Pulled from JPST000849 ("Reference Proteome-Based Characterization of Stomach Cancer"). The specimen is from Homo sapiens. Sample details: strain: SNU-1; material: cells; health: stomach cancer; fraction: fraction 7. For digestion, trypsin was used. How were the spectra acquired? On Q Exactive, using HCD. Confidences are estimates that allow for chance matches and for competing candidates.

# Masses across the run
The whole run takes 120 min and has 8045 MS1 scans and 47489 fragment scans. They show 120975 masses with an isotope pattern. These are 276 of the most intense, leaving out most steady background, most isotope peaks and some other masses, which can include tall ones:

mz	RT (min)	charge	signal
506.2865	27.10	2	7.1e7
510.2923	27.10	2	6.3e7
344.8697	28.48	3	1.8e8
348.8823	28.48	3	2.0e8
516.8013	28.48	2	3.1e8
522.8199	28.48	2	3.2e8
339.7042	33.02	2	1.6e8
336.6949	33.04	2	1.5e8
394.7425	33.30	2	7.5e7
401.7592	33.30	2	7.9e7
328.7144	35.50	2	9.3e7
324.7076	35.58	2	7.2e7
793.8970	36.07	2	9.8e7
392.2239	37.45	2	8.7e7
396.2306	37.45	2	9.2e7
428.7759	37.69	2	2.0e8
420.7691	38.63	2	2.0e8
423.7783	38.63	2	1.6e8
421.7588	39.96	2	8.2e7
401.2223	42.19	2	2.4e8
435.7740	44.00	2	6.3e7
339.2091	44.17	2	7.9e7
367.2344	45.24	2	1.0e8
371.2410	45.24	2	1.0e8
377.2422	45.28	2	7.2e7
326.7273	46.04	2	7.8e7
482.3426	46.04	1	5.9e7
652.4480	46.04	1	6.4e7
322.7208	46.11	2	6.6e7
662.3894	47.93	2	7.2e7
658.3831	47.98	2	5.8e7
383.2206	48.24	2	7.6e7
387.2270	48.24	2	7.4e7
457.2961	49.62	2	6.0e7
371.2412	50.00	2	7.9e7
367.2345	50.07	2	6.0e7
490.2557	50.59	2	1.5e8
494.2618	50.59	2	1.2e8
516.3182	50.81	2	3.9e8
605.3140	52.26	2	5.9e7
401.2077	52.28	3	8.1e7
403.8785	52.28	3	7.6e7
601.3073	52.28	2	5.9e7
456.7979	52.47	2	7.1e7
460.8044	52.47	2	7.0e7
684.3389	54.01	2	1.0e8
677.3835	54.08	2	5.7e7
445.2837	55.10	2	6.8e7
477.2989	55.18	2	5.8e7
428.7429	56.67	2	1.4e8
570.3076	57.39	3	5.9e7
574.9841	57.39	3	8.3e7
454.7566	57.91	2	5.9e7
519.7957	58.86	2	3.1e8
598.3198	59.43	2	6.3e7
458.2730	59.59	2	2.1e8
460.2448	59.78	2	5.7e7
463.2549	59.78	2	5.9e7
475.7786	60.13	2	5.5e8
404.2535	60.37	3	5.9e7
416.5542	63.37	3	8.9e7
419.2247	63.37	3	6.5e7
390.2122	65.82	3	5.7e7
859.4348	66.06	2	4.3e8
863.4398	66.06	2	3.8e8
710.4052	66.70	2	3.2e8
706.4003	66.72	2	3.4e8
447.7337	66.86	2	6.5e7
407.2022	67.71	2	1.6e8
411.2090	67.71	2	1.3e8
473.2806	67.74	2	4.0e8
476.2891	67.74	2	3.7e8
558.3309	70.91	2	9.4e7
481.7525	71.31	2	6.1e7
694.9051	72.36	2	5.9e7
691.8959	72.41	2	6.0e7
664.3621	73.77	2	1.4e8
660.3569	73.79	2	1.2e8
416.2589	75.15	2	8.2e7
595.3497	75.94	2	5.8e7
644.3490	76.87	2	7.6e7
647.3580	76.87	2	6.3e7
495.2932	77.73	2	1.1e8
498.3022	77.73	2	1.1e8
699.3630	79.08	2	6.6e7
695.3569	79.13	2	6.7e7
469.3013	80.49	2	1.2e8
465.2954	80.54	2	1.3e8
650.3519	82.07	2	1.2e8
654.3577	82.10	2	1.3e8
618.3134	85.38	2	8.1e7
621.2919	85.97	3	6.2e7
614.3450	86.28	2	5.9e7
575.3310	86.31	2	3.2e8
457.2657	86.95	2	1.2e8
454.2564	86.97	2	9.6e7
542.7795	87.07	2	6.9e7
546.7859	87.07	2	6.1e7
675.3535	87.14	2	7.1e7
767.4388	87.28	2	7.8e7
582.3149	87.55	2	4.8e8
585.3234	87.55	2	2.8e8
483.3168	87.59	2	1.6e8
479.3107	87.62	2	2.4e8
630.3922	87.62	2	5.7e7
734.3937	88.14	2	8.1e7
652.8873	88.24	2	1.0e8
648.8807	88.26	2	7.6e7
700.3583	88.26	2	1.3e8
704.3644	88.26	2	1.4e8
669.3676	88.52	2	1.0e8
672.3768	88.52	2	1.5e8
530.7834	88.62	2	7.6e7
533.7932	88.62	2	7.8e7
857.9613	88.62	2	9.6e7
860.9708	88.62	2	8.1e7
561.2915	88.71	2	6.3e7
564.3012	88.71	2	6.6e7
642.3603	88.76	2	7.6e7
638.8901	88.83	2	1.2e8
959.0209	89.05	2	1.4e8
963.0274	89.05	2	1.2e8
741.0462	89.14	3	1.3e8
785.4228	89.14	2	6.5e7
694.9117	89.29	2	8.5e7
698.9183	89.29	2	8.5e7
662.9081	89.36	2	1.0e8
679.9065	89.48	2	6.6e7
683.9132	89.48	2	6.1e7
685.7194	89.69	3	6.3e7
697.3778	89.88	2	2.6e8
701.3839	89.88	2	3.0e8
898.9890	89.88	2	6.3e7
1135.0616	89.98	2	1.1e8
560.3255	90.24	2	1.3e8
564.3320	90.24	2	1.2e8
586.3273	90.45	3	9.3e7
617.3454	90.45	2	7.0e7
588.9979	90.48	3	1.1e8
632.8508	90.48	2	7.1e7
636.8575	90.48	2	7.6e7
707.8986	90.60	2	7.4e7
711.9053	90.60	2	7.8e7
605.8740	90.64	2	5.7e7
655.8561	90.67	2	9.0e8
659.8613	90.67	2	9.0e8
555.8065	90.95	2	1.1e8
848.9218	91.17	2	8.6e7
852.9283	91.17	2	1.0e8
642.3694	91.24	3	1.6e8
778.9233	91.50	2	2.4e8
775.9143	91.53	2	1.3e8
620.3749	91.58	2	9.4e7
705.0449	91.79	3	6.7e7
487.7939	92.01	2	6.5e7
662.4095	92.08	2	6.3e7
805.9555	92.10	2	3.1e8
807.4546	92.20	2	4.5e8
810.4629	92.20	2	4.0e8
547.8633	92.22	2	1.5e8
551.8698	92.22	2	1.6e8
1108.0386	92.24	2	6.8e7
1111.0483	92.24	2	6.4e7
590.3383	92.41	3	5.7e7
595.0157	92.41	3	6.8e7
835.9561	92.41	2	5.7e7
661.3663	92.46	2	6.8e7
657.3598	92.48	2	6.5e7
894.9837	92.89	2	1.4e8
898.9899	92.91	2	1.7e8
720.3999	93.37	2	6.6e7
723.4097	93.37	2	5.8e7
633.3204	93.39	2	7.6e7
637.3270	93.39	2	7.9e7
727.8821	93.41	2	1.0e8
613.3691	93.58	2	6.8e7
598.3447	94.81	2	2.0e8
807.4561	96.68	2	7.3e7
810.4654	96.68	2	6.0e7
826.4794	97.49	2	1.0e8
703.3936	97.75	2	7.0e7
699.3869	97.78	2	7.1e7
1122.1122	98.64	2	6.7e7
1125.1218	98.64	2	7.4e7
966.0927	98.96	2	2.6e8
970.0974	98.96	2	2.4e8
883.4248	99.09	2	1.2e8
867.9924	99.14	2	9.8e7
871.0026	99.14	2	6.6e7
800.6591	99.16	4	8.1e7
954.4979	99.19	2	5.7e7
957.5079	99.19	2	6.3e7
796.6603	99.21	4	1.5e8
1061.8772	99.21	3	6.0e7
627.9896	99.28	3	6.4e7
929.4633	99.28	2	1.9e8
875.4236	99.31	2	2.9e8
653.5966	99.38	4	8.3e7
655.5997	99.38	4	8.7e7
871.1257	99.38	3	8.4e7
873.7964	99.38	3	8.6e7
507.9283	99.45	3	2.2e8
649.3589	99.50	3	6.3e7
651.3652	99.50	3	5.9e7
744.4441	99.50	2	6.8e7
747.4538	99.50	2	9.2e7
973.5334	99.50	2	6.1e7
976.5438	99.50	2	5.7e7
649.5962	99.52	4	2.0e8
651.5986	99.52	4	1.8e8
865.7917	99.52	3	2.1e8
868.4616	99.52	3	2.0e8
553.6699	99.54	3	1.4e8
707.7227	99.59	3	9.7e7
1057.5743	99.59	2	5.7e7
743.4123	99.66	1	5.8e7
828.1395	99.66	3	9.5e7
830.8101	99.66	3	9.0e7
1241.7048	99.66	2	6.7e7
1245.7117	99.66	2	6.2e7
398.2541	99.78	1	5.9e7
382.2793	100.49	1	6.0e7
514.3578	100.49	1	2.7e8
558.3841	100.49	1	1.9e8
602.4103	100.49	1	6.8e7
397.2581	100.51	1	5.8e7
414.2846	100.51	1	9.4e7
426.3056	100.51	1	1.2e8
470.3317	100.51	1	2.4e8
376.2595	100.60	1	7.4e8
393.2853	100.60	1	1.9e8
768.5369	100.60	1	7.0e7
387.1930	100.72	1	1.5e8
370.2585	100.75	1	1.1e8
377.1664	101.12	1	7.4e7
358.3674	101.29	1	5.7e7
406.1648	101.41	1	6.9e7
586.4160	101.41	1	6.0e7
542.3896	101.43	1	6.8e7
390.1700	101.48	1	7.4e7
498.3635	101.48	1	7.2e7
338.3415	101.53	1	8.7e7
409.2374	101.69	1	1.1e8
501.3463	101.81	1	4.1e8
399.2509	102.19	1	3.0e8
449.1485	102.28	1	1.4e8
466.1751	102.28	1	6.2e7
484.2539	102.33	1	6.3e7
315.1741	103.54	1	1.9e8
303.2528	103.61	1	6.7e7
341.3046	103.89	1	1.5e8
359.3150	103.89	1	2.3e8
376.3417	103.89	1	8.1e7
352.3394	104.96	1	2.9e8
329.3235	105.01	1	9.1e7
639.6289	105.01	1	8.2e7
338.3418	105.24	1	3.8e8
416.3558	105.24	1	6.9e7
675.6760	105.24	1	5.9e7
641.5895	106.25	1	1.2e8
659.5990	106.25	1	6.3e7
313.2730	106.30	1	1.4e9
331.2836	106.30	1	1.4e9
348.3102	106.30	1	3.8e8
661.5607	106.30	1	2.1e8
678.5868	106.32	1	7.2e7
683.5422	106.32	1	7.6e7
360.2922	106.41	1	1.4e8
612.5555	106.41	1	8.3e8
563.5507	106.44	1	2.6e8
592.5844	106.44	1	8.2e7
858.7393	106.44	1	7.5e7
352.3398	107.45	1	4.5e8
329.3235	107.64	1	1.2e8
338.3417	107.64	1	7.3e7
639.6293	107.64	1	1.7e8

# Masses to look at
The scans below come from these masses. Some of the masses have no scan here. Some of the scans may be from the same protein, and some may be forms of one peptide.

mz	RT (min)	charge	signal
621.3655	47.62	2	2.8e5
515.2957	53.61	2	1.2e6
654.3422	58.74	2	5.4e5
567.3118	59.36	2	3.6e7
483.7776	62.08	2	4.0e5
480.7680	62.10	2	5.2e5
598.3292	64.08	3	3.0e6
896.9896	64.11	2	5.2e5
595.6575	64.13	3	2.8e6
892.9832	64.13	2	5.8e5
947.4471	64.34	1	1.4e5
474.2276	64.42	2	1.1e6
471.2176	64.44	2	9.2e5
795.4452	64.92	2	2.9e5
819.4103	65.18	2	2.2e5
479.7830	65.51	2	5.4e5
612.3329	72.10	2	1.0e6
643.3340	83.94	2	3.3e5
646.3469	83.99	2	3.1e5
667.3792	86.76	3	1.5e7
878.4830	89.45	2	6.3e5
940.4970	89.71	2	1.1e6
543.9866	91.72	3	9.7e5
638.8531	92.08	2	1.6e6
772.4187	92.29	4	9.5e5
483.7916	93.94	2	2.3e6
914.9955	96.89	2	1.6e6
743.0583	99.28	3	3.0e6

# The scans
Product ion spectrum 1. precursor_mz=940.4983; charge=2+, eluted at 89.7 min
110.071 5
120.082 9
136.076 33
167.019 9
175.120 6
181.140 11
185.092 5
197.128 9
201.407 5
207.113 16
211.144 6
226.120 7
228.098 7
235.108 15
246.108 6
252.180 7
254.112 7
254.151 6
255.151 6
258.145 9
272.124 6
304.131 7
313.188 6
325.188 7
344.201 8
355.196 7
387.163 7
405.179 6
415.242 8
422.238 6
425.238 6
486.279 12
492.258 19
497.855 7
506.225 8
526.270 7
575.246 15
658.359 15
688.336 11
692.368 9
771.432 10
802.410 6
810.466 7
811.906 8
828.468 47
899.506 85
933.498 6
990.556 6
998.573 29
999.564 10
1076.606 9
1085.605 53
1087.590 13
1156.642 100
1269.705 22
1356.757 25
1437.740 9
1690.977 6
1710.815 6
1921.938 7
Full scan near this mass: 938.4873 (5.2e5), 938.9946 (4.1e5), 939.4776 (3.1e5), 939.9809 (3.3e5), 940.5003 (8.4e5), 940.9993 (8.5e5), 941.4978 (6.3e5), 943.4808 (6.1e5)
Peak identities:
imm. Y: 136.076
y1+: 181.140
a2+: 207.113
b2+: 235.108
int. ASV: 258.145
b3-H2O+: 304.131
y2+: 344.201
b4-H2O+: 405.179
y3+: 415.242
y4+: 486.279
b5-H2O+: 506.225
y6+: 658.359
y7+: 771.432
y8-H2O+: 810.466
y8+: 828.468
y9+: 899.506
y10+: 998.573
y11+: 1085.605
y12+: 1156.642
y13+: 1269.705
y14+: 1356.757
Top hit: AYSTTSIASVAGLTAAAYR[Label:13C(6)]
Reliability: confident, 99%

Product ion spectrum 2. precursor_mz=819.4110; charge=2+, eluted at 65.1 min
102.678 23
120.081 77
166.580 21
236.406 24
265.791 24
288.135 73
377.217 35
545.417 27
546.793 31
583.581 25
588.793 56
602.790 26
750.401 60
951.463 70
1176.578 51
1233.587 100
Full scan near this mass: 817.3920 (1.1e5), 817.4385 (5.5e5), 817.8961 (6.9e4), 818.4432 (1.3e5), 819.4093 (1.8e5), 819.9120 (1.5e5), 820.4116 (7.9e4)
Peak identities:
imm. F: 120.081
b3-H2O+: 288.135
y11++: 588.793
y6+: 750.401
y9+: 951.463
y11+: 1176.578
y12+: 1233.587
Top hit: GTFVGPQGGSPWAQSR[Label:13C(6)]
Reliability: probable, 90%

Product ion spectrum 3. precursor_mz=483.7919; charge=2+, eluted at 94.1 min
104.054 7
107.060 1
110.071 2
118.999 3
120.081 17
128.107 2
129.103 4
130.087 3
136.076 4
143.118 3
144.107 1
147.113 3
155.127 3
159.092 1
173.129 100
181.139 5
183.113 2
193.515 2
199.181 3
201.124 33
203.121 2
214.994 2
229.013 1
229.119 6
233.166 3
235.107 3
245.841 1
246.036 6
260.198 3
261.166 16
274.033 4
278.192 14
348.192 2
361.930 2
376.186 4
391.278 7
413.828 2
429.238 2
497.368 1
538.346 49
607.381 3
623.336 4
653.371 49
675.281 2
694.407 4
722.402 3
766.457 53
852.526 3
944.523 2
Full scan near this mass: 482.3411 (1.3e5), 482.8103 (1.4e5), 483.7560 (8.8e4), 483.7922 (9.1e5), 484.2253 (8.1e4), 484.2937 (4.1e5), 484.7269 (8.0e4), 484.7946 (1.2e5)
Peak identities:
imm. F: 120.081
a2+: 173.129
y1+: 181.139
b2-H2O+: 183.113
b2+: 201.124
int. LD: 229.119
y2-NH3+: 261.166
y2+: 278.192
int. LDF: 376.186
y3+: 391.278
b4+: 429.238
y4+: 538.346
y5+: 653.371
y6+: 766.457
Top hit: SLLDFLPR[Label:13C(6)]
Reliability: confident, 99%

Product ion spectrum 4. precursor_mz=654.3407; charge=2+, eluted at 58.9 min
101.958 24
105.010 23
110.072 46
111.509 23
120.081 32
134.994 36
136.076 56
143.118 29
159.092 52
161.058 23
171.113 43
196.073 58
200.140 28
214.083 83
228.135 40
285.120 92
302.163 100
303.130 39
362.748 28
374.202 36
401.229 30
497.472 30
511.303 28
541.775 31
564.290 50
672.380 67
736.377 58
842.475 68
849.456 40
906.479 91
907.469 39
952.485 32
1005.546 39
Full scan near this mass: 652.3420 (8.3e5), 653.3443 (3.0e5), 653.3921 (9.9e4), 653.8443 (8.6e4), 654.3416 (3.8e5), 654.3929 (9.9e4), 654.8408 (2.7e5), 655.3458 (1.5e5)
Peak identities:
imm. Y: 136.076
int. AV-CO: 143.118
int. AV: 171.113
b3-H2O+: 214.083
b4-H2O+: 285.120
y2+: 302.163
b4+: 303.130
y3+: 401.229
y4+: 564.290
y6-CH4SO+: 672.380
y6+: 736.377
y7+: 849.456
y8+: 906.479
y9+: 1005.546
Top hit: GSSAVGLTAYVM[Oxidation]K[Label:13C(6)15N(2)]
Reliability: confident, 99%

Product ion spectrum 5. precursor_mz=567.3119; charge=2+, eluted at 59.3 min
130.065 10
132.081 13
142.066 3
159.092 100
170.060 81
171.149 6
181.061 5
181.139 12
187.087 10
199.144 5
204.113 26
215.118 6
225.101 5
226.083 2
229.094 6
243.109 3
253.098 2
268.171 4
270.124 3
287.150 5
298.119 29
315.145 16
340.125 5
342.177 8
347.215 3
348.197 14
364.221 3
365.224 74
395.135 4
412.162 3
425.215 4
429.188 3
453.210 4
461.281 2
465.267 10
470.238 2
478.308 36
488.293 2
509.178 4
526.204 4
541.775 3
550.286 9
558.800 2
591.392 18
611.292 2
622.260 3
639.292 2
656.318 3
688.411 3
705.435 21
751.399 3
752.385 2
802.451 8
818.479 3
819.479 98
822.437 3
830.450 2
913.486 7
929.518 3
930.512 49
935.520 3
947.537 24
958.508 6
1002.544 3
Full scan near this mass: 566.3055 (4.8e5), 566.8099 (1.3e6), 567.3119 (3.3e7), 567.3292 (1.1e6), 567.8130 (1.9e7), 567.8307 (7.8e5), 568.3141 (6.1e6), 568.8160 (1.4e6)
Peak identities:
imm. W: 159.092
y1+: 181.139
int. NN: 229.094
int. QN: 243.109
y2+: 268.171
a2+: 287.150
b2-NH3+: 298.119
b2+: 315.145
int. NNL: 342.177
y3-H2O+: 347.215
y3-NH3+: 348.197
y3+: 365.224
b3-NH3+: 412.162
b3+: 429.188
y4-NH3+: 461.281
y8-H2O++: 465.267
int. QNNL: 470.238
y4+: 478.308
b4-NH3+: 526.204
p-NH3++: 558.800
y5+: 591.392
b5-NH3+: 639.292
b5+: 656.318
y6-NH3+: 688.411
y6+: 705.435
y7-NH3+: 802.451
y7+: 819.479
y8-NH3+: 930.512
y8+: 947.537
Top hit: WQNNLLPSR[Label:13C(6)]
Reliability: confident, 99%

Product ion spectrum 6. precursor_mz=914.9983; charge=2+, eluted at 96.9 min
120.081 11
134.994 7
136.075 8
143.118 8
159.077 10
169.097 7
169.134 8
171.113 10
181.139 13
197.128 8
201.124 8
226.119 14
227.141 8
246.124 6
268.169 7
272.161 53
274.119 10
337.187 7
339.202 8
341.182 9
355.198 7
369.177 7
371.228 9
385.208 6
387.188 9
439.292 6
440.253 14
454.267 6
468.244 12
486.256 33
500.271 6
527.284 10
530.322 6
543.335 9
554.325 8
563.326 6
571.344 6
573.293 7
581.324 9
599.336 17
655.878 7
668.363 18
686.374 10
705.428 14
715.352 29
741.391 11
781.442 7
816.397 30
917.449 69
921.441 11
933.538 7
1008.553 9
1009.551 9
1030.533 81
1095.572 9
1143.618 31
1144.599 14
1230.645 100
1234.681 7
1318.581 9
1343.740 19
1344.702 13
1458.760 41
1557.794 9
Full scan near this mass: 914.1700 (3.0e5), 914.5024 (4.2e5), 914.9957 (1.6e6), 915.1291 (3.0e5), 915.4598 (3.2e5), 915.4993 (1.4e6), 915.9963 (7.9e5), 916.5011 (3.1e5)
Peak identities:
int. GI-CO: 143.118
b2+: 159.077
int. GI: 171.113
y1+: 181.139
int. IS: 201.124
y2+: 268.169
b3+: 272.161
b4+: 371.228
int. GIVD: 385.208
y4+: 440.253
b5-H2O+: 468.244
b5+: 486.256
y5+: 527.284
a6+: 571.344
b6-H2O+: 581.324
b6+: 599.336
b7-H2O+: 668.363
b7+: 686.374
y7+: 715.352
b8-H2O+: 781.442
y8+: 816.397
y9+: 917.449
y10+: 1030.533
y11+: 1143.618
y12+: 1230.645
y13+: 1343.740
y14+: 1458.760
Top hit: TGIVDISILTTGMSATSR[Label:13C(6)]
Reliability: probable, 90%

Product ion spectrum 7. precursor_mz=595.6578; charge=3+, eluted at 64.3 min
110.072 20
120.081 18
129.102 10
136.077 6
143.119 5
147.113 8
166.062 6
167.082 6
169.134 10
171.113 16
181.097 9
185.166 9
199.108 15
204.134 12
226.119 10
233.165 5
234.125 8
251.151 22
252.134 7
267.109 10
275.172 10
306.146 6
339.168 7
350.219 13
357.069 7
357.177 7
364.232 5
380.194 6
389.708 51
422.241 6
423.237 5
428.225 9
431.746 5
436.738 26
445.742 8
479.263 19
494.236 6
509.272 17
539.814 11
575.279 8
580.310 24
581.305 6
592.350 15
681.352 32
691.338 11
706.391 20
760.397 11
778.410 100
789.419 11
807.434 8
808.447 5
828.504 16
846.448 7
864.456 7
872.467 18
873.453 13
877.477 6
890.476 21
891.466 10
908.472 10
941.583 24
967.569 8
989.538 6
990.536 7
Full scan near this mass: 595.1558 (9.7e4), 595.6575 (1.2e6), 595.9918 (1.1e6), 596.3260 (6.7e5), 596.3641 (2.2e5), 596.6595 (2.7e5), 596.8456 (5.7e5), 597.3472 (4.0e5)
Peak identities:
imm. H: 110.072
imm. F: 120.081
y1-H2O+: 129.102
y1+: 147.113
int. PT-CO: 171.113
int. PT-H2O: 181.097
a2+: 185.166
int. PT: 199.108
y2+: 204.134
int. HE: 267.109
y3+: 275.172
int. ASF: 306.146
int. ELN-H2O: 339.168
b3+: 350.219
int. ELN: 357.177
int. HEL: 380.194
y8++: 389.708
y4+: 422.241
b8-H2O++: 445.742
b4+: 479.263
int. HELN: 494.236
y5+: 509.272
int. PTASFA: 575.279
y6+: 580.310
b5+: 592.350
y7+: 681.352
b6+: 706.391
y8-H2O+: 760.397
y8+: 778.410
b7-H2O+: 789.419
b7+: 807.434
y9+: 877.477
b8-H2O+: 890.476
b8-NH3+: 891.466
b9-H2O+: 989.538
b9-NH3+: 990.536
Top hit: IVHELNTTVPTASFAGK
Reliability: confident, 98%

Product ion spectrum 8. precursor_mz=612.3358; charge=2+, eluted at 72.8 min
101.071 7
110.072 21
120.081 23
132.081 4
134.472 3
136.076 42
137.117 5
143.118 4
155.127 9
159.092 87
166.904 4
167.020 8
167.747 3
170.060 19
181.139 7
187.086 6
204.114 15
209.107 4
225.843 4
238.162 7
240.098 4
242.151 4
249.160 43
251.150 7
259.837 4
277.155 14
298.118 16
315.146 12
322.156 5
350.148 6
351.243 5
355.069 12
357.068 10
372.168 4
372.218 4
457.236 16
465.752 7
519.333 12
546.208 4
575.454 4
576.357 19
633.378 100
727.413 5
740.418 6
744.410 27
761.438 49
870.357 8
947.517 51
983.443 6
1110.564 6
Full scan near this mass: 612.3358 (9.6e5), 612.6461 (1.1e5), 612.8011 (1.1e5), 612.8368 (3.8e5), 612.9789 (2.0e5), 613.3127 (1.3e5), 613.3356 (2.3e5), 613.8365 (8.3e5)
Peak identities:
imm. Q: 101.071
imm. Y: 136.076
imm. W: 159.092
y1+: 181.139
y2+: 238.162
int. ALG: 242.151
a2+: 249.160
b2+: 277.155
int. WQ: 315.146
int. YW-CO: 322.156
int. YW: 350.148
y3+: 351.243
int. WQG: 372.168
y9-NH3++: 465.752
y5+: 519.333
y6+: 576.357
y7+: 633.378
y8-NH3+: 744.410
y8+: 761.438
y9+: 947.517
Top hit: LYWQGGPALGR[Label:13C(6)]
Reliability: confident, 99%

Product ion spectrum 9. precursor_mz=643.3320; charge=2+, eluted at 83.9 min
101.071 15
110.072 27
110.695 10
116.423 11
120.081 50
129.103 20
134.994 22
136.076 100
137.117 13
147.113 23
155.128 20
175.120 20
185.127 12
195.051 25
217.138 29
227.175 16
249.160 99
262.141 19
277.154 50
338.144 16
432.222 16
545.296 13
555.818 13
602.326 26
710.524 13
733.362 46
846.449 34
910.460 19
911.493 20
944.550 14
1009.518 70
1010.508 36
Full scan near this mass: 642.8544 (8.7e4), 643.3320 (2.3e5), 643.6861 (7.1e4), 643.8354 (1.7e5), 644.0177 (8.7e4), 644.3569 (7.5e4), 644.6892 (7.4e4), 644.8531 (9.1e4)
Peak identities:
imm. Q: 101.071
imm. Y: 136.076
y1+: 175.120
a2+: 249.160
b2+: 277.154
y3+: 432.222
y4+: 545.296
y5+: 602.326
y6+: 733.362
y7+: 846.449
y8+: 1009.518
Top hit: YIYIMGIQER
Reliability: confident, 99%

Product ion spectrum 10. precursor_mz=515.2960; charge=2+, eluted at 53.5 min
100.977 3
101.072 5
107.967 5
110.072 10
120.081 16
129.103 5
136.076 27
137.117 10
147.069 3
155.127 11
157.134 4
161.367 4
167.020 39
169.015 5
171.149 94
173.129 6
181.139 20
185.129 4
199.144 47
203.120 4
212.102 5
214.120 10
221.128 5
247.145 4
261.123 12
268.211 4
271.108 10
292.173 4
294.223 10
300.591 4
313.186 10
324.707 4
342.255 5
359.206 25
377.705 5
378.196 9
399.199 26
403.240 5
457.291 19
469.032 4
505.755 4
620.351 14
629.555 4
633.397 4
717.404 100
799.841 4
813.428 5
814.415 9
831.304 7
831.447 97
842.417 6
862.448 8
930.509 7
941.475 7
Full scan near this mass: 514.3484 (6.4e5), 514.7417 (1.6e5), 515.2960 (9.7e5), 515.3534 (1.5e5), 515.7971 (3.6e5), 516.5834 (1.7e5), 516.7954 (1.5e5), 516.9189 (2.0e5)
Peak identities:
imm. Y: 136.076
a2+: 171.149
y1+: 181.139
b2+: 199.144
int. NP: 212.102
int. VN: 214.120
int. PY: 261.123
y2+: 294.223
b3+: 313.186
y5++: 359.206
y3+: 457.291
y4+: 620.351
y5+: 717.404
y6-NH3+: 814.415
y6+: 831.447
y7+: 930.509
Top hit: VVNPYYLR[Label:13C(6)]
Reliability: confident, 99%

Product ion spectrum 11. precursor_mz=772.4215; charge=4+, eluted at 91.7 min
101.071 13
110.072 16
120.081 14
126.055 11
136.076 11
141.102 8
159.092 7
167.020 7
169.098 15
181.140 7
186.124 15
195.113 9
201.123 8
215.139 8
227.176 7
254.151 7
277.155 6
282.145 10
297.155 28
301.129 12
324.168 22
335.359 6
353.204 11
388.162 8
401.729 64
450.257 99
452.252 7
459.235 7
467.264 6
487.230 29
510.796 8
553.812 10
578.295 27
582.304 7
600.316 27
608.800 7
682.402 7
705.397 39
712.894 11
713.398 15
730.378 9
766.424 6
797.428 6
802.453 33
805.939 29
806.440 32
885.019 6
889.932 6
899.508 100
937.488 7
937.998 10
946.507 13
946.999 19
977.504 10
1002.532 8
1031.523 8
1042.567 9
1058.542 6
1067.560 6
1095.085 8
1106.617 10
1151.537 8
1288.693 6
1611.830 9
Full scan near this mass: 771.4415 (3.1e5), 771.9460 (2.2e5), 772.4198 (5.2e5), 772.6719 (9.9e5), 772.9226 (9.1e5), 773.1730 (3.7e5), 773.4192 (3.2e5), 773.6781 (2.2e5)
Peak identities:
imm. Q: 101.071
imm. H: 110.072
imm. Y: 136.076
b2-H2O+: 169.098
y1+: 181.140
int. PP: 195.113
int. II: 227.176
int. PGV: 254.151
int. YI: 277.155
int. PPS: 282.145
int. PAQ: 297.155
int. HY: 301.129
b3+: 324.168
y7++: 353.204
int. SHY: 388.162
y8++: 401.729
y9++: 450.257
y4+: 452.252
a4+: 459.235
b4+: 487.230
b11++: 578.295
b5-H2O+: 582.304
b5+: 600.316
y7+: 705.397
b6+: 713.398
b15-NH3++: 797.428
y8+: 802.453
b15++: 805.939
b15++ M+1: 806.440
y9+: 899.508
b18-NH3++: 937.998
b18++: 946.507
Top hit: VSHYIINSSGPR[Label:13C(6)]PPVPPSPAQPPPGVSPSR[Label:13C(6)]
Reliability: probable, 90%

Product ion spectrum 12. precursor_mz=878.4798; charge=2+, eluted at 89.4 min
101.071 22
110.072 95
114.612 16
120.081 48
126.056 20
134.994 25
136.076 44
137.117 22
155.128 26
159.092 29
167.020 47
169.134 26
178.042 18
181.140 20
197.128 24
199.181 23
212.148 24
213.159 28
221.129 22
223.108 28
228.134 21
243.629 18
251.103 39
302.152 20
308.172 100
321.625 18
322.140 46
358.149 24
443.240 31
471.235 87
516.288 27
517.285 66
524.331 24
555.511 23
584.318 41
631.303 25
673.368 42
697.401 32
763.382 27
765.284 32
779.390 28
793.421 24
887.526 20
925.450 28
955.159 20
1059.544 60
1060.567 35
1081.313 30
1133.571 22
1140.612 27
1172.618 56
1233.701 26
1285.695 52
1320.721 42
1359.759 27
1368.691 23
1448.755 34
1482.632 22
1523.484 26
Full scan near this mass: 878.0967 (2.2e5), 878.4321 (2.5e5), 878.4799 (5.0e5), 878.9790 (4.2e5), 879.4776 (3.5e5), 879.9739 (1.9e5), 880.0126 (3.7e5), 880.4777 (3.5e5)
Peak identities:
imm. H: 110.072
imm. F: 120.081
imm. Y: 136.076
y1-H2O+: 137.117
y1+: 155.128
y2+: 212.148
b3+: 308.172
int. GHY: 358.149
y4-NH3+: 443.240
b4+: 471.235
y5+: 517.285
b5+: 584.318
y7+: 673.368
b6+: 697.401
y15++: 793.421
y11+: 1059.544
b11+: 1140.612
y12+: 1172.618
Top hit: IGHYILGDTLGVGTFGK[Label:13C(6)15N(2)]
Reliability: confident, 99%

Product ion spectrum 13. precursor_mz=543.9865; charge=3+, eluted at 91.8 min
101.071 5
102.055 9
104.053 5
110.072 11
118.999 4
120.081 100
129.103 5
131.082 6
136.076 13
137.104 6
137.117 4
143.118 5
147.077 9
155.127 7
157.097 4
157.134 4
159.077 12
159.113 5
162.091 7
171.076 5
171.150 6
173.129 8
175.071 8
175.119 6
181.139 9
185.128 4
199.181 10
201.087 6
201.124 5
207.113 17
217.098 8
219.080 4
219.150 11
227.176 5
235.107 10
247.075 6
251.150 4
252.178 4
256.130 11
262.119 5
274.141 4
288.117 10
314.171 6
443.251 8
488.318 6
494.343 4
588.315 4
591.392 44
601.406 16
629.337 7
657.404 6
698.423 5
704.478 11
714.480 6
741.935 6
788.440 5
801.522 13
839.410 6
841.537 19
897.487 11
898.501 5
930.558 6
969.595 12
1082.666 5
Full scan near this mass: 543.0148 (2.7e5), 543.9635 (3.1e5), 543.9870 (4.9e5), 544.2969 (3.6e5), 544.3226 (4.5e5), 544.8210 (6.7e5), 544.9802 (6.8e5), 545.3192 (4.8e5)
Peak identities:
imm. Q: 101.071
imm. E: 102.055
imm. H: 110.072
imm. F: 120.081
int. SA-CO: 131.082
int. SA: 159.077
int. LS-CO: 173.129
y1+: 181.139
int. LI-CO: 199.181
int. AE: 201.087
int. LS: 201.124
a2+: 207.113
b2-H2O+: 217.098
int. LI: 227.176
b2+: 235.107
int. HI: 251.150
int. SAE: 288.117
int. AEL: 314.171
y4+: 494.343
y5+: 591.392
y12++: 698.423
y6+: 704.478
y13++: 741.935
y7+: 841.537
y8+: 969.595
y9+: 1082.666
Top hit: FSAELIQHIPLSLR[Label:13C(6)]
Reliability: confident, 99%

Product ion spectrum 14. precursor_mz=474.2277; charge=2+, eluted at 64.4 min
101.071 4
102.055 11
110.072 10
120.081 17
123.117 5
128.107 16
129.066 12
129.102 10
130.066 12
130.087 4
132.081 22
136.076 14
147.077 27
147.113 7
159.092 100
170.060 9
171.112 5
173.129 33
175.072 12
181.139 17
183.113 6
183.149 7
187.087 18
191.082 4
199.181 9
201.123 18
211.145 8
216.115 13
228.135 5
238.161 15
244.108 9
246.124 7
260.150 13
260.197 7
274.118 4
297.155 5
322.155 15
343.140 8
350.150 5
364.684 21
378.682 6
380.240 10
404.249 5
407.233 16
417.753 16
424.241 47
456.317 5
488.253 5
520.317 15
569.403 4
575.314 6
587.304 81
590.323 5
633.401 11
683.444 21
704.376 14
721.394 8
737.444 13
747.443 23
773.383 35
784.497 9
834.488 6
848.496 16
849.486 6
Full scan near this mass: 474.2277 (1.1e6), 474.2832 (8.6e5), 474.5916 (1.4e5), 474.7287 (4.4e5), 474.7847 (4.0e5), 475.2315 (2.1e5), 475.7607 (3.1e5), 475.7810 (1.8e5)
Peak identities:
imm. Y: 136.076
a2+: 147.077
imm. W: 159.092
b2+: 175.072
y1+: 181.139
y2+: 238.161
b3-H2O+: 343.140
y5-NH3++: 378.682
y3+: 424.241
y4+: 587.304
y5+: 773.383
Top hit: SSWYWGR[Label:13C(6)]
Reliability: confident, 99%

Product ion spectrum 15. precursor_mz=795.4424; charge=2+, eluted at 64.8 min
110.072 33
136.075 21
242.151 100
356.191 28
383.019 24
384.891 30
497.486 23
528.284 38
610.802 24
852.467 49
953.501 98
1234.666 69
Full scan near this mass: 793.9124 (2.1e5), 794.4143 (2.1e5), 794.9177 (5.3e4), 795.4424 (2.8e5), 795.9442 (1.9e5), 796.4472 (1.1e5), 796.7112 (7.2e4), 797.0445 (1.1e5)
Peak identities:
imm. Y: 136.075
b2+: 242.151
b3+: 356.191
y4+: 528.284
y8+: 852.467
y9+: 953.501
y12+: 1234.666
Top hit: LQNPAITGPAVPYSR[Label:13C(6)]
Reliability: probable, 90%

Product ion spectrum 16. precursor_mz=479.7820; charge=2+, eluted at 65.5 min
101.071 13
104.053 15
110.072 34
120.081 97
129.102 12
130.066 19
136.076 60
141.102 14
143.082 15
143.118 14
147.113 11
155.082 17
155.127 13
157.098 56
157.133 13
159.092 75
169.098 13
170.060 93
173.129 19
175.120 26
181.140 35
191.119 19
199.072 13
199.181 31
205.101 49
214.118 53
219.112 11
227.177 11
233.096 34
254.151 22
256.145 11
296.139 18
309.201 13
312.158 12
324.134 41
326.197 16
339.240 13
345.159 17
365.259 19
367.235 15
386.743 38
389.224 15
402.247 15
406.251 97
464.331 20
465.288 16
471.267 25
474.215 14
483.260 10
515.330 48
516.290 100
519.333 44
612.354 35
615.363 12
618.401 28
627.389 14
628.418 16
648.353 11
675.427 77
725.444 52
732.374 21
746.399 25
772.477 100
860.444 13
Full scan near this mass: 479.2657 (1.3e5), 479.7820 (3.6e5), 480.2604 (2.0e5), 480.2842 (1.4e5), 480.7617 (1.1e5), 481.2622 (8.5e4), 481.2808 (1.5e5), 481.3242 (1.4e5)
Peak identities:
imm. W: 159.092
y1+: 181.140
int. PGV: 254.151
a2+: 256.145
y3+: 309.201
int. PGVL: 367.235
y8++: 386.743
y4-NH3+: 389.224
y4+: 406.251
p-NH3++: 471.267
y5+: 519.333
y6+: 618.401
y7+: 675.427
y8+: 772.477
Top hit: WPGVLPAGR[Label:13C(6)]
Reliability: confident, 99%

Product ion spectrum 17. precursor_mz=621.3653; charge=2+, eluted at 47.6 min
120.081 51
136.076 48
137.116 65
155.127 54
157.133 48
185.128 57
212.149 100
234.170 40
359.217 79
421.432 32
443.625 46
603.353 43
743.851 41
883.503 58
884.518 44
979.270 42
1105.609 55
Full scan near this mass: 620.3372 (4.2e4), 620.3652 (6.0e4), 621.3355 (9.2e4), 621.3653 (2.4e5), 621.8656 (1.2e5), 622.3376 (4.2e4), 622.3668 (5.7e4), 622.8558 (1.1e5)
Peak identities:
imm. F: 120.081
y1-H2O+: 137.116
y1+: 155.127
y2+: 212.149
b2+: 234.170
y3+: 359.217
b9+: 883.503
y11+: 1105.609
Top hit: K[Label:13C(6)15N(2)]PGPGEPLVFGK[Label:13C(6)15N(2)]
Reliability: likely, 80%

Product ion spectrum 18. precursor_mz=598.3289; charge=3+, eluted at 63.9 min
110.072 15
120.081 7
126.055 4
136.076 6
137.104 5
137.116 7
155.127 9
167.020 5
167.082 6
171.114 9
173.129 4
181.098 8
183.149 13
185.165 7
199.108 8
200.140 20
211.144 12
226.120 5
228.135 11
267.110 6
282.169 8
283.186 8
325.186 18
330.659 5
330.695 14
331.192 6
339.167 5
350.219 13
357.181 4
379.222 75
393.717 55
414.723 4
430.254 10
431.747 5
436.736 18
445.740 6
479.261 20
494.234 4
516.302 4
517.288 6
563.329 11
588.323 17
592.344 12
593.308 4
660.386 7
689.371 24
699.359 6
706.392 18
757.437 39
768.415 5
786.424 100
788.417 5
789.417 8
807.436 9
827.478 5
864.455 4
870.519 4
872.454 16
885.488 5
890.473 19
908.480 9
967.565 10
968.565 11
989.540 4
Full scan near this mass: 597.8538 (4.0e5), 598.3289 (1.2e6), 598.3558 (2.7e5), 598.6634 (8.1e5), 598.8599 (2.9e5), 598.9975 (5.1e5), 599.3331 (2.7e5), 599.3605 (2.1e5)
Against scan 7, this peptide measures about 8.01 Da heavier. Shared peaks include scan 7's b3+, b4+, b5+, b6+ and b7+. Shifted by that mass: that scan's y1+ to 155.127, y3+ to 283.186, y4+ to 430.254, y5+ to 517.288, y6+ to 588.323.
Peak identities:
imm. H: 110.072
imm. F: 120.081
y1-H2O+: 137.116
y1+: 155.127
int. PT-CO: 171.114
int. PT-H2O: 181.098
a2+: 185.165
int. PT: 199.108
int. LN-CO: 200.140
int. LN: 228.135
int. HE: 267.110
y3+: 283.186
b3+: 350.219
y8++: 393.717
y4+: 430.254
b8-H2O++: 445.740
b4+: 479.261
int. HELN: 494.234
y5+: 517.288
y6+: 588.323
b5+: 592.344
y7+: 689.371
b6+: 706.392
y8-H2O+: 768.415
y8+: 786.424
b7+: 807.436
y9+: 885.488
b8-H2O+: 890.473
b8+: 908.480
b9-H2O+: 989.540
Top hit: IVHELNTTVPTASFAGK[Label:13C(6)15N(2)]
Reliability: confident, 99%

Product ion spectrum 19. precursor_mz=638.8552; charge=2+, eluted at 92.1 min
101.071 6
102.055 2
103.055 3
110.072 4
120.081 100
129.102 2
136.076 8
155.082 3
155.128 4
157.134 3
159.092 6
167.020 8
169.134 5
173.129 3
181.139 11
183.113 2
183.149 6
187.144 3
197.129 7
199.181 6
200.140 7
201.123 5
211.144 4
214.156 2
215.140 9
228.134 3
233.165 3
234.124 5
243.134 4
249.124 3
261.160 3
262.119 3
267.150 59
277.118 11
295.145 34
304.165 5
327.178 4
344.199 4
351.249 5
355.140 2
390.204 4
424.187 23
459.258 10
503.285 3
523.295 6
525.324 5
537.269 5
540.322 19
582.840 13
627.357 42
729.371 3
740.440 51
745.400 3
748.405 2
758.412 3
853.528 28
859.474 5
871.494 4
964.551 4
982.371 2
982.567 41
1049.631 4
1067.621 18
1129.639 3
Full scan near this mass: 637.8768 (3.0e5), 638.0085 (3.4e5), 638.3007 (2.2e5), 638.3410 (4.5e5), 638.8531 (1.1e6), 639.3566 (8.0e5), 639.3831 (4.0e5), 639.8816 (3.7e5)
Peak identities:
imm. E: 102.055
imm. F: 120.081
imm. Y: 136.076
int. PV-CO: 169.134
int. LS-CO: 173.129
y1+: 181.139
int. LS-H2O: 183.113
int. PV: 197.129
int. LS: 201.123
int. EI-CO: 215.140
int. EI: 243.134
int. FE-CO: 249.124
a2+: 267.150
int. FE: 277.118
b2+: 295.145
y2-NH3+: 327.178
y2+: 344.199
int. FEI: 390.204
b3+: 424.187
int. FEIL: 503.285
y4-NH3+: 523.295
b4+: 537.269
y4+: 540.322
y5+: 627.357
y6+: 740.440
y7+: 853.528
y8-H2O+: 964.551
y8+: 982.567
y9+: 1129.639
Top hit: FFEILSPVYR[Label:13C(6)]
Reliability: confident, 99%

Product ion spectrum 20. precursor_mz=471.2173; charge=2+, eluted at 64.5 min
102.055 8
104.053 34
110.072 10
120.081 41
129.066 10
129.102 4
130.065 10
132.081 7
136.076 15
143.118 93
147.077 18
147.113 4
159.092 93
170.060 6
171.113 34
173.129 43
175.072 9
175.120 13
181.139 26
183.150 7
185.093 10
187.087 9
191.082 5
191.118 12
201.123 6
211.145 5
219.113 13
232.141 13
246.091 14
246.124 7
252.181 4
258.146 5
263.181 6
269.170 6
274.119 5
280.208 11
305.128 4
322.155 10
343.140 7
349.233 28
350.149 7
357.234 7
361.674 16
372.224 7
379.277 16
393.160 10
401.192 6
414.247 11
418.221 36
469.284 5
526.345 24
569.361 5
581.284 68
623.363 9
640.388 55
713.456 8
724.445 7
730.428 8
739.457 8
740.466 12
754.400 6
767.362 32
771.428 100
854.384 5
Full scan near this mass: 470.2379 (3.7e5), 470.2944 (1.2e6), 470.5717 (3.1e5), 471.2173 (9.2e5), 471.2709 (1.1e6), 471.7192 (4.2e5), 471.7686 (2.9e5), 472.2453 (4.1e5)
Relative to scan 14, this peptide measures about 6.02 Da lighter. Shared peaks include that scan's b2+. Shifted by that mass: that scan's y1+ to 175.120, y2+ to 232.141, y3+ to 418.221, y4+ to 581.284, y5+ to 767.362.
Peak identities:
imm. Y: 136.076
a2+: 147.077
imm. W: 159.092
b2+: 175.072
y1+: 175.120
y2+: 232.141
b3-H2O+: 343.140
y3-NH3+: 401.192
y3+: 418.221
y4+: 581.284
y5+: 767.362
Top hit: SSWYWGR
Reliability: confident, 99%

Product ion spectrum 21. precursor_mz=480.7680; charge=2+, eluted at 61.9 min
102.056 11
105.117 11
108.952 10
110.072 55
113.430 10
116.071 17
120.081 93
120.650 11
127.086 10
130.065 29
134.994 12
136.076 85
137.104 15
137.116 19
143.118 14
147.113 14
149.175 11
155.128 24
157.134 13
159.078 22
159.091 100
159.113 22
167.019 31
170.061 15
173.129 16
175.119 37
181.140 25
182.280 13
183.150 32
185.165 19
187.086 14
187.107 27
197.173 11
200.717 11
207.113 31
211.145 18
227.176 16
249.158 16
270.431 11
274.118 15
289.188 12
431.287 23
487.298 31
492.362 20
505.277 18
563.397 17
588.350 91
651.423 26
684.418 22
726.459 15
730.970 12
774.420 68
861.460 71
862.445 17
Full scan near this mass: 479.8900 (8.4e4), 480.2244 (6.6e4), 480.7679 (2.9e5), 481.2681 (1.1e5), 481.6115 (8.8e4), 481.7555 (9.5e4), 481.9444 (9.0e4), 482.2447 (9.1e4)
Peak identities:
imm. W: 159.091
a2+: 159.113
y1+: 175.119
b2+: 187.107
y4+: 487.298
y5+: 588.350
y6+: 774.420
y7+: 861.460
Top hit: VSWTQALR
Reliability: confident, 98%

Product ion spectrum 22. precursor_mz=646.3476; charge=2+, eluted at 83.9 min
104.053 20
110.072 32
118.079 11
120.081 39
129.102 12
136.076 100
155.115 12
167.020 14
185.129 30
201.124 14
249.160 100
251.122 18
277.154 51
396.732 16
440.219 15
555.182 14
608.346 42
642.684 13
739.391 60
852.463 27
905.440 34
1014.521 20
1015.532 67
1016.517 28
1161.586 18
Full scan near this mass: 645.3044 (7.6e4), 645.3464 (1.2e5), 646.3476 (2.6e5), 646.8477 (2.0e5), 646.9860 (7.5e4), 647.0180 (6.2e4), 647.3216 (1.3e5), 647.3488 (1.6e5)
Compared with scan 9, the neutral mass is about 6.03 Da heavier. The peaks in common include that scan's b2+. Moved by the same mass: scan 9's y5+ to 608.346, y6+ to 739.391, y7+ to 852.463, y8+ to 1015.532.
Peak identities:
imm. M: 104.053
imm. Y: 136.076
a2+: 249.160
b2+: 277.154
b3+: 440.219
y5+: 608.346
y6+: 739.391
y7+: 852.463
y8+: 1015.532
Top hit: YIYIMGIQER[Label:13C(6)]
Reliability: likely, 70%

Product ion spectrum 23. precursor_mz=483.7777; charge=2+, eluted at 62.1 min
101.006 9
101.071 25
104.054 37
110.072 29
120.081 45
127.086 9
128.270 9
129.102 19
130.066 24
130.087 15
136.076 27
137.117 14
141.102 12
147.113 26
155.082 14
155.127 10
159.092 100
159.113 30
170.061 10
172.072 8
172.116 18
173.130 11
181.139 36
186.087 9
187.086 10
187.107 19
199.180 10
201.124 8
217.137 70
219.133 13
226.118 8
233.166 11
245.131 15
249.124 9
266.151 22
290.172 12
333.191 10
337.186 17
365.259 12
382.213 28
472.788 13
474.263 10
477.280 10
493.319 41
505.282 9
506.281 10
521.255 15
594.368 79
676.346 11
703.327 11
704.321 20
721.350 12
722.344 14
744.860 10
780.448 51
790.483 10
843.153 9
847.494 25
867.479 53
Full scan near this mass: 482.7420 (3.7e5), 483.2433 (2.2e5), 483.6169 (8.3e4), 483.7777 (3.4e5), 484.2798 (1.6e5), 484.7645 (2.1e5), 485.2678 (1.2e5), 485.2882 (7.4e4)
Compared with scan 21, the neutral mass is about 6.02 Da heavier. Shared peaks include that scan's b2+. Shifted by that mass: that scan's y1+ to 181.139, y4+ to 493.319, y5+ to 594.368, y6+ to 780.448, y7+ to 867.479.
Peak identities:
imm. Q: 101.071
imm. W: 159.092
a2+: 159.113
y1+: 181.139
b2+: 187.107
y3+: 365.259
y6-NH3++: 382.213
y4+: 493.319
y5+: 594.368
y6+: 780.448
y7+: 867.479
Top hit: VSWTQALR[Label:13C(6)]
Reliability: confident, 99%

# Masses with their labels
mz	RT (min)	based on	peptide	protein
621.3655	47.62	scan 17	K[Label:13C(6)15N(2)]PGPGEPLVFGK[Label:13C(6)15N(2)] (uncertain)	BCAT2, if the peptide is right
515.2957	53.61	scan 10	VVNPYYLR[Label:13C(6)]	PRKAA1
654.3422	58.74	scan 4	GSSAVGLTAYVM[Oxidation]K[Label:13C(6)15N(2)]	MCM4
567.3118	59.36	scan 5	WQNNLLPSR[Label:13C(6)]	RPS15A
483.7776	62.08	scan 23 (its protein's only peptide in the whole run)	VSWTQALR[Label:13C(6)]	NRF1 (rests on one peptide)
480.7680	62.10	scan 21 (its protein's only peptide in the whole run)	VSWTQALR	NRF1 (rests on one peptide)
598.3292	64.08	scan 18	IVHELNTTVPTASFAGK[Label:13C(6)15N(2)]	MIX23
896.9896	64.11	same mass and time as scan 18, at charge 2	IVHELNTTVPTASFAGK[Label:13C(6)15N(2)]	MIX23
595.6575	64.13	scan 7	IVHELNTTVPTASFAGK	MIX23
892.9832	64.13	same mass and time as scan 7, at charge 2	IVHELNTTVPTASFAGK	MIX23
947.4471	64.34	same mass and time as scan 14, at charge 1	SSWYWGR[Label:13C(6)]	CRK
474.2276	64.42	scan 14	SSWYWGR[Label:13C(6)]	CRK
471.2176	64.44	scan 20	SSWYWGR	CRK
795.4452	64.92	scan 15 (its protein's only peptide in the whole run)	LQNPAITGPAVPYSR[Label:13C(6)]	NEDD4L (rests on one peptide)
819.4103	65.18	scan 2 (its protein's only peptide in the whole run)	GTFVGPQGGSPWAQSR[Label:13C(6)]	FAM83G (rests on one peptide)
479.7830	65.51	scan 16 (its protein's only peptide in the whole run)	WPGVLPAGR[Label:13C(6)]	ARSL (or a close relative) (rests on one peptide)
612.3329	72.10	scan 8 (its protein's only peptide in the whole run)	LYWQGGPALGR[Label:13C(6)]	CD70 (rests on one peptide)
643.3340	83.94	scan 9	YIYIMGIQER	ME2
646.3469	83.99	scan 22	YIYIMGIQER[Label:13C(6)] (uncertain)	ME2, if the peptide is right
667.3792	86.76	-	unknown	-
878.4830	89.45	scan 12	IGHYILGDTLGVGTFGK[Label:13C(6)15N(2)]	PRKAA1
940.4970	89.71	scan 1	AYSTTSIASVAGLTAAAYR[Label:13C(6)]	NDUFA11
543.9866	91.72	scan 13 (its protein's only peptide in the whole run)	FSAELIQHIPLSLR[Label:13C(6)]	SUPV3L1 (rests on one peptide)
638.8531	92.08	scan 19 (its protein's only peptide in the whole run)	FFEILSPVYR[Label:13C(6)]	PTK2 (rests on one peptide)
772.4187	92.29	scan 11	VSHYIINSSGPR[Label:13C(6)]PPVPPSPAQPPPGVSPSR[Label:13C(6)]	CRK
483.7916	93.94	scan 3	SLLDFLPR[Label:13C(6)]	SEC24C
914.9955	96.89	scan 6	TGIVDISILTTGMSATSR[Label:13C(6)]	MCM4
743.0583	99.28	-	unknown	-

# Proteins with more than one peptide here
- Scans 4 and 6: 2 peptides of DNA replication licensing factor MCM4 (MCM4, P33991). These scans cover residues 537-549 and 778-795 of its 863 residues.
- Scans 10 and 12: 2 peptides of 5'-AMP-activated protein kinase catalytic subunit alpha-1 (PRKAA1, Q13131). These scans cover residues 24-40 and 437-444 of its 559 residues.
- Scans 11, 14 and 20: 2 peptides of Adapter molecule crk (CRK, P46108). These scans cover residues 11-17 and 57-86 of its 304 residues.